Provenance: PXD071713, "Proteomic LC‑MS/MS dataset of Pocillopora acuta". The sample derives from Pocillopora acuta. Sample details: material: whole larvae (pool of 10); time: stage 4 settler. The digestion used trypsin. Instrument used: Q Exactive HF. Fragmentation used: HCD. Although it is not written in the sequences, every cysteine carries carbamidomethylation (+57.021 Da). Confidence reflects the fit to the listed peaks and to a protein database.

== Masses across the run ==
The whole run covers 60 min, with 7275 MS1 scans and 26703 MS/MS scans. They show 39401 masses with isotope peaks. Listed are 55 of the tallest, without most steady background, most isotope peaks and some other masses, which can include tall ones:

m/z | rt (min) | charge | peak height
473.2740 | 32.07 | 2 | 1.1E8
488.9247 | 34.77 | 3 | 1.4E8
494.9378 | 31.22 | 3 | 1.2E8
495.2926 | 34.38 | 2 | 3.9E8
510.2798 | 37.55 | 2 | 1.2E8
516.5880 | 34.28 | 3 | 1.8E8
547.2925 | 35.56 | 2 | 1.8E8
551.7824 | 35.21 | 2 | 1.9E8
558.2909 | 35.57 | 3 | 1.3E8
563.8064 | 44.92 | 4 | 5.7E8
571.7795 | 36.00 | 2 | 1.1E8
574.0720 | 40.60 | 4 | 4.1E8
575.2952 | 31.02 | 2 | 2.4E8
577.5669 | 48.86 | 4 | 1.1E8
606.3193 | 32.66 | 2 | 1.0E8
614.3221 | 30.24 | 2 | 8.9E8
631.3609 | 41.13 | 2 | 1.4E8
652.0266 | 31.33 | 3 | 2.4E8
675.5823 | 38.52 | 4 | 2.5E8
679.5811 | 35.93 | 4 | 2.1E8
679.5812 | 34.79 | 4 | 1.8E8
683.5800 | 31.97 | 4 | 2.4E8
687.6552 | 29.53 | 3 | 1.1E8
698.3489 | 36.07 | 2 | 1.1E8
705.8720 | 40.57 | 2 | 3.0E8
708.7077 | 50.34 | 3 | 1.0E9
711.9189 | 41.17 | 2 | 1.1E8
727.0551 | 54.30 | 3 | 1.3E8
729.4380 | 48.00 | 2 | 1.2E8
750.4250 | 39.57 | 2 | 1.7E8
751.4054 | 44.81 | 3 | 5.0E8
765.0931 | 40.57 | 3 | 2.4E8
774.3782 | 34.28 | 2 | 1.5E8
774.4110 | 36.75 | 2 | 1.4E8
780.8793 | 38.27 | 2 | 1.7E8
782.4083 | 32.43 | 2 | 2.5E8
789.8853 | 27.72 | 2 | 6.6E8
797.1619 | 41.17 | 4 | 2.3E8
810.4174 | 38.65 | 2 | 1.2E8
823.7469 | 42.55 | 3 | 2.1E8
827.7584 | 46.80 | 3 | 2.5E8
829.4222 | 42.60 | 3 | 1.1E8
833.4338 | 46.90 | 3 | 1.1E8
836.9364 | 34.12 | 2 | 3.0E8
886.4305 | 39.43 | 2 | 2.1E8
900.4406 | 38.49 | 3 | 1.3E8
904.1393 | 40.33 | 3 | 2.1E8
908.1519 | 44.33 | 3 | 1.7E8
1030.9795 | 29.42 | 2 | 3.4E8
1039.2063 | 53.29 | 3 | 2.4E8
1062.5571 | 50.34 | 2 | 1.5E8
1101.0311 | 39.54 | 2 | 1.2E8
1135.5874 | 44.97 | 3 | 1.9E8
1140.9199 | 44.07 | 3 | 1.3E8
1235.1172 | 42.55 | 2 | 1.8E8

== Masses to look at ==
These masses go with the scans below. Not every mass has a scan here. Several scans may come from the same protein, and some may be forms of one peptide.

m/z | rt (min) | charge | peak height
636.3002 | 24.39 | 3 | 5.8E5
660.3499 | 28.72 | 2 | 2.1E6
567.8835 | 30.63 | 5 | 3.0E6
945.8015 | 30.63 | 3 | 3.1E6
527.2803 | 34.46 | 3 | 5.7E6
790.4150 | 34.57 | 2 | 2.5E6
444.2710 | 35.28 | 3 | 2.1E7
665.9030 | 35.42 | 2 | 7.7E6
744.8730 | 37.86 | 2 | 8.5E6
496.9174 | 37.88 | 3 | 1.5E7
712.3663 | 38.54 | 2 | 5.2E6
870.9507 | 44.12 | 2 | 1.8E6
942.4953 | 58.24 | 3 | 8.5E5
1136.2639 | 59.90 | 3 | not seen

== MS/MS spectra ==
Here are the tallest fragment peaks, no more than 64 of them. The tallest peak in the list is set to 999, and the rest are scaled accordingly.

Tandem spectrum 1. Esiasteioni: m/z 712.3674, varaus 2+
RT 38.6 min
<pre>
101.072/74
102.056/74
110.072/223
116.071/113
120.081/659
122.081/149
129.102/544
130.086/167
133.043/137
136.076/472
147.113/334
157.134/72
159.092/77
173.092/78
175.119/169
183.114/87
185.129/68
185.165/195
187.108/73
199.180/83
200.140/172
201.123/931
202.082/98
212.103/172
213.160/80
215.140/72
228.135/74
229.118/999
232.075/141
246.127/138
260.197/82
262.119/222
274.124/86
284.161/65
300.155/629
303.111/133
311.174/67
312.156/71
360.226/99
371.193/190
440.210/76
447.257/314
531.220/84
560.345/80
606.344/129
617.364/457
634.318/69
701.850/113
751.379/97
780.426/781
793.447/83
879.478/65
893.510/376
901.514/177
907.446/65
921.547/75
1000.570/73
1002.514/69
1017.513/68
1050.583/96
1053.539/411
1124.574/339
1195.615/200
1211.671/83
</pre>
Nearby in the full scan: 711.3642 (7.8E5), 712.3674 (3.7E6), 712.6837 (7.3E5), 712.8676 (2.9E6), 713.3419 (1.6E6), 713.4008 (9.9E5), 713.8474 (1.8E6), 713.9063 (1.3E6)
Peak identities:
- y1+ +K, 147.113
- y3+ +NV, 360.226
- y4+ +S, 447.257
- y5+ +L, 560.345
- y6+ +G, 617.364
- y7+ +Y, 780.426
- y8+ +I, 893.510
- y9+ +C, 1053.539
- y10+ +A, 1124.574
- y11+ +A, 1195.615
- b2+ +DL, 229.118
- b3+ +A, 300.155
- b4+ +A, 371.193
- b5+ +C, 531.220
- y1-H2O+, 129.102
- y1-NH3+, 130.086
- a2+, 201.123
- LA-CO internal, 157.134
- LA internal, 185.129
- SN internal, 202.082
- AC internal, 232.075
- CI-CO internal, 246.127
- CI internal, 274.124
- AAC internal, 303.111
- imm(C(cam)), 133.043
- imm(Y), 136.076
Sequence: DLAACIYGLSNVK
ID confidence: near certain

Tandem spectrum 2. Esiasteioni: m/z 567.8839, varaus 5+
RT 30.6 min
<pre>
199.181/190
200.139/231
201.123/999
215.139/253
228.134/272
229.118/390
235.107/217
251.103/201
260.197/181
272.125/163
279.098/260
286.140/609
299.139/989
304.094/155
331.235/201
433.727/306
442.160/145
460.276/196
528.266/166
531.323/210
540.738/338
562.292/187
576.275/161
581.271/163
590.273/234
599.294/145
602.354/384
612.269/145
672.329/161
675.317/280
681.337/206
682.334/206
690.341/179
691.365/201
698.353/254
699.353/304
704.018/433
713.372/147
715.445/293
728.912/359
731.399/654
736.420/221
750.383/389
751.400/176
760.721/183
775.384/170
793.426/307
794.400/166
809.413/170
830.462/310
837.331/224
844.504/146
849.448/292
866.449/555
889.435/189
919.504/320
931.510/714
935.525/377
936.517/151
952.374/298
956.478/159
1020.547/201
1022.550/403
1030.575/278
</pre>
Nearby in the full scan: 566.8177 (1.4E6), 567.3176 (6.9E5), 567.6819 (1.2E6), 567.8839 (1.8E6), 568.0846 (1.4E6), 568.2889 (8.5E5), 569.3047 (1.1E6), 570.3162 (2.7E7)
Peak identities:
- y2+ +IK, 260.197
- y3+ +A, 331.235
- y4+ +E, 460.276
- y6+ +AA, 602.354
- y7+ +E, 731.399
- y8+ +V, 830.462
- y9+ +T, 931.510
- y10+ +V, 1030.575
- y19+++, 704.018
- y21+++ +GL, 760.721
- b3+ +YYD, 442.160
- b5+ +LG, 612.269
- y15-NH3++, 794.400
- a2+, 299.139
- EAA internal, 272.125
- DLG internal, 286.140
Sequence: YYDLGLPHRDDTDDKVTVEAAEAIK isolated at M+1
ID confidence: near certain

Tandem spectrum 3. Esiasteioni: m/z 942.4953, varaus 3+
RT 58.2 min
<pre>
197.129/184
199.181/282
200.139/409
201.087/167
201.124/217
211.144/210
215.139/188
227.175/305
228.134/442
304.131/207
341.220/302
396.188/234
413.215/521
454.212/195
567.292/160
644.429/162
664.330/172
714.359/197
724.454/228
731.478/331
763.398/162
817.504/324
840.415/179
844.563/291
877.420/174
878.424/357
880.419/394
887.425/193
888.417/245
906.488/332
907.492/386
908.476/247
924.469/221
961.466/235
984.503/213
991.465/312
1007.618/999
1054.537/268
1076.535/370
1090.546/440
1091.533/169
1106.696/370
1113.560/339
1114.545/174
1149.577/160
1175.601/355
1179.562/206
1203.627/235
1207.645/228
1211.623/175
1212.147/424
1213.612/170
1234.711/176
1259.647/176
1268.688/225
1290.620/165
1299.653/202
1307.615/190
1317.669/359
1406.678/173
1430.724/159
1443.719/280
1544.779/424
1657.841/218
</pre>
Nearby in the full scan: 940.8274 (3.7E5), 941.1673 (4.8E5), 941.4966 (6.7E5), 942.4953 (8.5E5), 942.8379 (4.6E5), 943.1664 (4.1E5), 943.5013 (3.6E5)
Peak identities:
- y6+, 644.429
- y7+ +S, 731.478
- y8+ +I, 844.563
- y9+ +Y, 1007.618
- y10+ +V, 1106.696
- b5+, 413.215
- b10+, 880.419
- b12+ +PV, 1076.535
- b13+ +V, 1175.601
- b14+ +D, 1290.620
- b5-NH3+, 396.188
Sequence: GVGQAPPSDAPVVDTAEQVYISSLALLK
ID confidence: very likely

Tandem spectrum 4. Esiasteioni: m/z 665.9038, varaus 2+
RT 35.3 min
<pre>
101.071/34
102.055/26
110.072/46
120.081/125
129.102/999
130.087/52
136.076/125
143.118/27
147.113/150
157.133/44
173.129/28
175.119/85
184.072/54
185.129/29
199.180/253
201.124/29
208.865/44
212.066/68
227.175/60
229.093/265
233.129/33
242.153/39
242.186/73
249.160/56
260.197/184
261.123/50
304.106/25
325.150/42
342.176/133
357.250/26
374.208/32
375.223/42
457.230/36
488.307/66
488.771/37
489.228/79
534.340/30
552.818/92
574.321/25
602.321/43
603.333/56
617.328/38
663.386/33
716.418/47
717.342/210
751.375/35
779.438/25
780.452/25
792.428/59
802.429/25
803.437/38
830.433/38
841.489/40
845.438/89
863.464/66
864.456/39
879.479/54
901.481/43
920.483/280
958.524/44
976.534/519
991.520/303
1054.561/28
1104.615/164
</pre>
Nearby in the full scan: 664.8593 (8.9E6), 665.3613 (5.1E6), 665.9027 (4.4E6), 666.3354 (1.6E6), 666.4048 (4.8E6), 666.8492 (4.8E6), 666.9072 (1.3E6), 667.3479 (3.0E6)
Peak identities:
- y1+ +K, 147.113
- y2+ +I, 260.197
- y3+ +D, 375.223
- y4+ +L, 488.307
- y5+ +D, 603.333
- y6+ +L, 716.418
- y7+ +Y, 879.479
- y8+ +P, 976.534
- y8++, 488.771
- y9++ +K, 552.818
- b2+ +LI, 227.175
- y1-H2O+, 129.102
- y1-NH3+, 130.087
- y2-H2O+, 242.186
- y8-H2O+, 958.524
- a2+, 199.180
- PYL internal, 374.208
- LDLD internal, 457.230
- PYLDL internal, 602.321
- PYLDLD internal, 717.342
- imm(Y), 136.076
Sequence: LIKPYLDLDIK
ID confidence: near certain

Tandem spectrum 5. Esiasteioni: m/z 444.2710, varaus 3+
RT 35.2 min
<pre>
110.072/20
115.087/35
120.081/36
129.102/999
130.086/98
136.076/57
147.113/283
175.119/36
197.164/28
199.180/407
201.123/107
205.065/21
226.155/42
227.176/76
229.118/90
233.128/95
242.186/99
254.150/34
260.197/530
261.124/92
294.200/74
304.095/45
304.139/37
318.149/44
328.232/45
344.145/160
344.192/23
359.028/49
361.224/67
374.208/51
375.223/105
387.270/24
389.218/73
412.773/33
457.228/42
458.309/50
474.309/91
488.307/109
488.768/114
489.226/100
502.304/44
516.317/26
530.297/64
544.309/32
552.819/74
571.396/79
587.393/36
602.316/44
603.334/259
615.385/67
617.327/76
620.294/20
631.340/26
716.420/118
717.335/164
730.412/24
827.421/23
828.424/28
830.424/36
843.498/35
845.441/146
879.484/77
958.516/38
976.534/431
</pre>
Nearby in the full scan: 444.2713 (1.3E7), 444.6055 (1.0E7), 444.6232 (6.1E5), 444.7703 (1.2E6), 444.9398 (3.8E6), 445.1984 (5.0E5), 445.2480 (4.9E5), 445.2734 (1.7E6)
The same neutral mass as scan 4, in a different charge state and at about the same time. Shared peaks include that scan's y3+, y4+, y5+, y6+, y7+, y8+, y8++ and y9++.
Peak identities:
- y1+ +K, 147.113
- y2+ +I, 260.197
- y3+ +D, 375.223
- y4+ +L, 488.307
- y5+ +D, 603.334
- y6+ +L, 716.420
- y7+ +Y, 879.484
- y8+ +P, 976.534
- y8++, 488.768
- y9++ +K, 552.819
- b2+ +LI, 227.176
- b5+ +KPY, 615.385
- b7+ +LD, 843.498
- y1-H2O+, 129.102
- y1-NH3+, 130.086
- y2-H2O+, 242.186
- y8-H2O+, 958.516
- y9-NH3++, 544.309
- a2+, 199.180
- a5+, 587.393
- LD-CO internal, 201.123
- KP internal, 226.155
- LD internal, 229.118
- PY-CO internal, 233.128
- PY internal, 261.124
- DLD internal, 344.145
- PYL internal, 374.208
- KPY internal, 389.218
- LDLD internal, 457.228
- IKPY internal, 502.304
- PYLDL internal, 602.316
- imm(Y), 136.076
Sequence: LIKPYLDLDIK
ID confidence: near certain

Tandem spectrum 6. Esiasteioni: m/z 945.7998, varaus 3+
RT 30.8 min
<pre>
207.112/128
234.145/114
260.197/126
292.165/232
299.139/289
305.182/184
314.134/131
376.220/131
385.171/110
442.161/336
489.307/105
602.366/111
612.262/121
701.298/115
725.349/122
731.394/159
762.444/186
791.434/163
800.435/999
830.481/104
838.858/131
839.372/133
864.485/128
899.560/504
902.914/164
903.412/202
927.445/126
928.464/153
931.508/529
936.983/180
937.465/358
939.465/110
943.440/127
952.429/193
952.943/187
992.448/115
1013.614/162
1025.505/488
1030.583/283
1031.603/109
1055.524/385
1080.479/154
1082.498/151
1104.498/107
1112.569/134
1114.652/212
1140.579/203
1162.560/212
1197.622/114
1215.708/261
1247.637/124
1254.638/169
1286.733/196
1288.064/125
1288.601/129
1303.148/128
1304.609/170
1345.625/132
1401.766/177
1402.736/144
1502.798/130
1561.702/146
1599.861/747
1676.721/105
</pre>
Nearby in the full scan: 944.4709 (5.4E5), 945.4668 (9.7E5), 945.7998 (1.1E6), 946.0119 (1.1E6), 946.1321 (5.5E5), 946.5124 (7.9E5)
Peak identities:
- y2+ +IK, 260.197
- y7+, 731.394
- y9+ +TV, 931.508
- y10+ +V, 1030.583
- y19++, 1055.524
- y21++ +GL, 1140.579
- y23++ +DL, 1254.638
- b3+ +YYD, 442.161
- b5+ +LG, 612.262
- b6+ +L, 725.349
- b11+, 1345.625
- b13+ +TD, 1561.702
- b14+ +D, 1676.721
- b14++, 838.858
- b15++ +K, 902.914
- b16++ +V, 952.429
- b16-H2O++, 943.440
- a2+, 299.139
- parent-H2O+++, 939.465
- b15++ isotope, 903.412
Sequence: YYDLGLPHRDDTDDKVTVEAAEAIK isolated at M+1
ID confidence: near certain

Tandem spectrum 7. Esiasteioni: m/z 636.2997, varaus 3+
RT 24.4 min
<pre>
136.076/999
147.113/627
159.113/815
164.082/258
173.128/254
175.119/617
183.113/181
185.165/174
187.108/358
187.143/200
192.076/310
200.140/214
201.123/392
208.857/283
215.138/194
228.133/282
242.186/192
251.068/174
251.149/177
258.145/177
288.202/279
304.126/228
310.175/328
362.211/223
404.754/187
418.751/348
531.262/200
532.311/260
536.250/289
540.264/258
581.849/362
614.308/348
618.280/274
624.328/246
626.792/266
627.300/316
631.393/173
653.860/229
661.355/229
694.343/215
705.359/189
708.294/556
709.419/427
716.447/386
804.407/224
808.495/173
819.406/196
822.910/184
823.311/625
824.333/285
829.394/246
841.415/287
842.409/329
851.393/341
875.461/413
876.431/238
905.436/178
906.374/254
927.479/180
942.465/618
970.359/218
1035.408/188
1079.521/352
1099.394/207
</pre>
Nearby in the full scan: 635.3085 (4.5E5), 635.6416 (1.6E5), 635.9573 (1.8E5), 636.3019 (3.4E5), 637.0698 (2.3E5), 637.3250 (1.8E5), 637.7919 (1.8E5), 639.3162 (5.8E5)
Peak identities:
- y1+ +R, 175.119
- y4+ +EMT, 536.250
- y6+ +GD, 708.294
- y7+ +D, 823.311
- y8+ +M(+15.99), 970.359
- y9+ +E, 1099.394
- b2+ +IK, 242.186
- b7+, 709.419
- b8+ +V, 808.495
- b8++, 404.754
- y9-CH4SO+, 1035.408
Sequence: IKVDGPVVEM(+15.99)DGDEMTR
ID confidence: near certain

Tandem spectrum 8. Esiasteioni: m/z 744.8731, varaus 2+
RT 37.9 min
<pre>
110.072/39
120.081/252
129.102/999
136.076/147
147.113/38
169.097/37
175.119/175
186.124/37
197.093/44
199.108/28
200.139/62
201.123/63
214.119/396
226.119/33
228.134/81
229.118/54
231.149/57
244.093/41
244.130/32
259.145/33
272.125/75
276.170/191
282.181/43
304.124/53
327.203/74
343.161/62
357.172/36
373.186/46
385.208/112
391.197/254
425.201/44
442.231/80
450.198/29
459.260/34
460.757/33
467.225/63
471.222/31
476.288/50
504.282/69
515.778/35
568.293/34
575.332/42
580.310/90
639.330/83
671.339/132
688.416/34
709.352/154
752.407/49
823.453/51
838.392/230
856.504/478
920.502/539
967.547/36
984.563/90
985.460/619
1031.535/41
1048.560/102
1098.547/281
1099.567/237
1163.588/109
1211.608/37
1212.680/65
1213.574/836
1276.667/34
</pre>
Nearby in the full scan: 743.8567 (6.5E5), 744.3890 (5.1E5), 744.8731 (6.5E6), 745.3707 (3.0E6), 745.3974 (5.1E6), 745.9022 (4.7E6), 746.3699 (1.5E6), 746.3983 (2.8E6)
Peak identities:
- y1+ +R, 175.119
- y3+ +YE, 467.225
- y4+ +I, 580.310
- y5+ +E, 709.352
- y6+ +E, 838.392
- y7+ +F, 985.460
- y8+ +I, 1098.547
- y9+ +D, 1213.574
- y10++ +K, 671.339
- b2+ +FK, 276.170
- b3+ +D, 391.197
- b4+ +I, 504.282
- y3-NH3+, 450.198
- b2-NH3+, 259.145
- b3-H2O+, 373.186
- a4+, 476.288
- DI-CO internal, 201.123
- DI internal, 229.118
- KD internal, 244.130
- imm(F), 120.081
- imm(Y), 136.076
Sequence: FKDIFEEIYER
ID confidence: near certain

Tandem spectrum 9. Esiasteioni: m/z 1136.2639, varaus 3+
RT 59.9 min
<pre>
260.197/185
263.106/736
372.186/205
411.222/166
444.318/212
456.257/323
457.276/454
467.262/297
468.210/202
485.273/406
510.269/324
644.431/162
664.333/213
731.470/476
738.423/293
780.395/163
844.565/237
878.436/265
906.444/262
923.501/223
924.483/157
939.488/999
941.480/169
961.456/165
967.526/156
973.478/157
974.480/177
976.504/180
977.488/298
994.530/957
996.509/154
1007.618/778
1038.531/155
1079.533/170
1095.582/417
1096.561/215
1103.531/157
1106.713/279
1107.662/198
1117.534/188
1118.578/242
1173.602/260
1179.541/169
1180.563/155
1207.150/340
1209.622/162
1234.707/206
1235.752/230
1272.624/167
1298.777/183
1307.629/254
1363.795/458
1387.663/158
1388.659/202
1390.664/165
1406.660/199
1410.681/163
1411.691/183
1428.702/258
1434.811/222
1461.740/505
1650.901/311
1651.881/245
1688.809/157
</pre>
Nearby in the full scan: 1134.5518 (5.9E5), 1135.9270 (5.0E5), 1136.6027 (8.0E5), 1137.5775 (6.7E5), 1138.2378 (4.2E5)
Compared with scan 3, the neutral mass is about 581.31 Da heavier. The peaks in common include scan 3's y6+, y7+, y8+ and y9+. Shifted by that mass: scan 3's b5+ to 994.530 (b12+ here), b10+ to 1461.740 (b17+ here).
Peak identities:
- y2+ +LK, 260.197
- y4+ +AL, 444.318
- y6+ +SL, 644.431
- y7+ +S, 731.470
- y8+ +I, 844.565
- y9+ +Y, 1007.618
- y12+ +EQV, 1363.795
- y13+ +A, 1434.811
- y15+ +DT, 1650.901
- y23++, 1207.150
- b5+, 372.186
- b6+ +I, 485.273
- b9+ +PGV, 738.423
- b11+ +GQ, 923.501
- b12+ +A, 994.530
- b17+, 1461.740
- b6-H2O+, 467.262
- b12-H2O+, 976.504
- b12-NH3+, 977.488
- a6+, 457.276
- PPSDA internal, 468.210
- PGVGQA internal, 510.269
Sequence: LGSGGIPGVGQAPPSDAPVVDTAEQVYISSLALLK
ID confidence: very likely

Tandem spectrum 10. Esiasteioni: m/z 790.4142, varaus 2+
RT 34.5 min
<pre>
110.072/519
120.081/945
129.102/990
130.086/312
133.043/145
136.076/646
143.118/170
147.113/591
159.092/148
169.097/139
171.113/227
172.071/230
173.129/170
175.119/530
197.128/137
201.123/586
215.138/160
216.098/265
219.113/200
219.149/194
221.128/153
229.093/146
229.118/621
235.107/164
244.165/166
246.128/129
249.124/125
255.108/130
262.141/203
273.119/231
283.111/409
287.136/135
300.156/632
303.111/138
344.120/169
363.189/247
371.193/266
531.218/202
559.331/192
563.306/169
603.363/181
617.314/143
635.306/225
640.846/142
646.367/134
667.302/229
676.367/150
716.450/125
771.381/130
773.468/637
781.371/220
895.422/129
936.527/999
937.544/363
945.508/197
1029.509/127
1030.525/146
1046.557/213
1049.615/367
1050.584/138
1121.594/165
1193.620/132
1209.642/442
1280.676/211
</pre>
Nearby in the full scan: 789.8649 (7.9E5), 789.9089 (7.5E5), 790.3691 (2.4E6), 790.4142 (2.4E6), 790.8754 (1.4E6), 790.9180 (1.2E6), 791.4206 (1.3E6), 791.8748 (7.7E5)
Compared with scan 1, the neutral mass is about 156.09 Da heavier. Recurring here: that scan's b2+, b3+, b4+ and b5+. Moved by the same mass: that scan's y4+ to 603.363 (y5+ here), y5+ to 716.450 (y6+ here), y6+ to 773.468 (y7+ here), y7+ to 936.527 (y8+ here), y8+ to 1049.615 (y9+ here).
Peak identities:
- y1+ +R, 175.119
- y5+, 603.363
- y6+ +L, 716.450
- y7+ +G, 773.468
- y8+ +Y, 936.527
- y9+ +I, 1049.615
- y10+ +C, 1209.642
- y11+ +A, 1280.676
- y11++, 640.846
- y12++ +A, 676.367
- b2+ +DL, 229.118
- b3+ +A, 300.156
- b4+ +A, 371.193
- b5+ +C, 531.218
- a2+, 201.123
- AAC internal, 303.111
- imm(C(cam)), 133.043
- imm(Y), 136.076
Sequence: DLAACIYGLSNVKR
ID confidence: near certain

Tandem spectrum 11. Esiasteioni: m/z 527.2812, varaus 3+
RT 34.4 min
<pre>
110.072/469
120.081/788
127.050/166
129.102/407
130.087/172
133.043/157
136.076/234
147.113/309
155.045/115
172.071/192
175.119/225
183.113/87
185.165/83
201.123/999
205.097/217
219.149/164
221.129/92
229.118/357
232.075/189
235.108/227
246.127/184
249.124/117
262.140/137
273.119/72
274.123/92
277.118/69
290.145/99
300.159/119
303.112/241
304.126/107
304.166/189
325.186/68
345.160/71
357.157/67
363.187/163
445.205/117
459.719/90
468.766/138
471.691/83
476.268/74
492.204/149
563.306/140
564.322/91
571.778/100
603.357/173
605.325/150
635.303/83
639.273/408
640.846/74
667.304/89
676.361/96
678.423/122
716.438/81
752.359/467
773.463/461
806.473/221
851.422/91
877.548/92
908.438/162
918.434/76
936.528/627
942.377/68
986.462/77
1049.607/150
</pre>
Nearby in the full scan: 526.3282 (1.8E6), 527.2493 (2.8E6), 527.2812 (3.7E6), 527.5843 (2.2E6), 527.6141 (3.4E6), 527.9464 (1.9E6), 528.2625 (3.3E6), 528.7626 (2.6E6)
Same neutral mass as scan 10, at another charge and at about the same time. Shared peaks include that scan's y1+, y5+, y6+, y7+, y8+, y9+, y11++ and y12++.
Peak identities:
- y1+ +R, 175.119
- y5+, 603.357
- y6+ +L, 716.438
- y7+ +G, 773.463
- y8+ +Y, 936.528
- y8++, 468.766
- y9+ +I, 1049.607
- y10++ +C, 605.325
- y11++ +A, 640.846
- y12++ +A, 676.361
- b2+ +DL, 229.118
- b3+ +A, 300.159
- a2+, 201.123
- AAC internal, 303.112
- ACI internal, 345.160
- imm(C(cam)), 133.043
- imm(Y), 136.076
Sequence: DLAACIYGLSNVKR
ID confidence: near certain

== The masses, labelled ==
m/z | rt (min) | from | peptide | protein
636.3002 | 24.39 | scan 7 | IKVDGPVVEM(+15.99)DGDEMTR | Isocitrate dehydrogenase [NADP] (A0A3M6TUZ8)
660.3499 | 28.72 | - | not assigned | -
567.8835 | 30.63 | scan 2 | YYDLGLPHRDDTDDKVTVEAAEAIK isolated at M+1 | Isocitrate dehydrogenase [NADP] (A0A3M6TUZ8)
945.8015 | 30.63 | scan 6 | YYDLGLPHRDDTDDKVTVEAAEAIK isolated at M+1 | Isocitrate dehydrogenase [NADP] (A0A3M6TUZ8)
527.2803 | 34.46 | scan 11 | DLAACIYGLSNVKR | Isocitrate dehydrogenase [NADP] (A0A3M6TUZ8)
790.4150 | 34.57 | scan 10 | DLAACIYGLSNVKR | Isocitrate dehydrogenase [NADP] (A0A3M6TUZ8)
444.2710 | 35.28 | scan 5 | LIKPYLDLDIK | Isocitrate dehydrogenase [NADP] (A0A3M6TUZ8)
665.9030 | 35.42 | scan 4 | LIKPYLDLDIK | Isocitrate dehydrogenase [NADP] (A0A3M6TUZ8)
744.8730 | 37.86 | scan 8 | FKDIFEEIYER | Isocitrate dehydrogenase [NADP] (A0A3M6TUZ8)
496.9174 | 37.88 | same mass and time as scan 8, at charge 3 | FKDIFEEIYER | Isocitrate dehydrogenase [NADP] (A0A3M6TUZ8)
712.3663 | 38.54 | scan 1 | DLAACIYGLSNVK | Isocitrate dehydrogenase [NADP] (A0A3M6TUZ8)
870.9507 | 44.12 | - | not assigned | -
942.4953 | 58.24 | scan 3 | GVGQAPPSDAPVVDTAEQVYISSLALLK | 26S proteasome non-ATPase regulatory subunit 14 (A0A3M6TV94)
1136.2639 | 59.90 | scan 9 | LGSGGIPGVGQAPPSDAPVVDTAEQVYISSLALLK | 26S proteasome non-ATPase regulatory subunit 14 (A0A3M6TV94)

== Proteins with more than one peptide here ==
- Scans 1, 2, 4, 5, 6, 7, 8, 10 and 11: 6 peptides of Isocitrate dehydrogenase [NADP] (pdam_00014030, A0A3M6TUZ8, Pocillopora damicornis). These scans cover residues 45-61, 71-106, 264-274 and 368-381 of its 406 residues.
- Scans 3 and 9: 2 peptides of 26S proteasome non-ATPase regulatory subunit 14 (pdam_00021092, A0A3M6TV94, Pocillopora damicornis). These scans cover residues 7-41 of its 310 residues.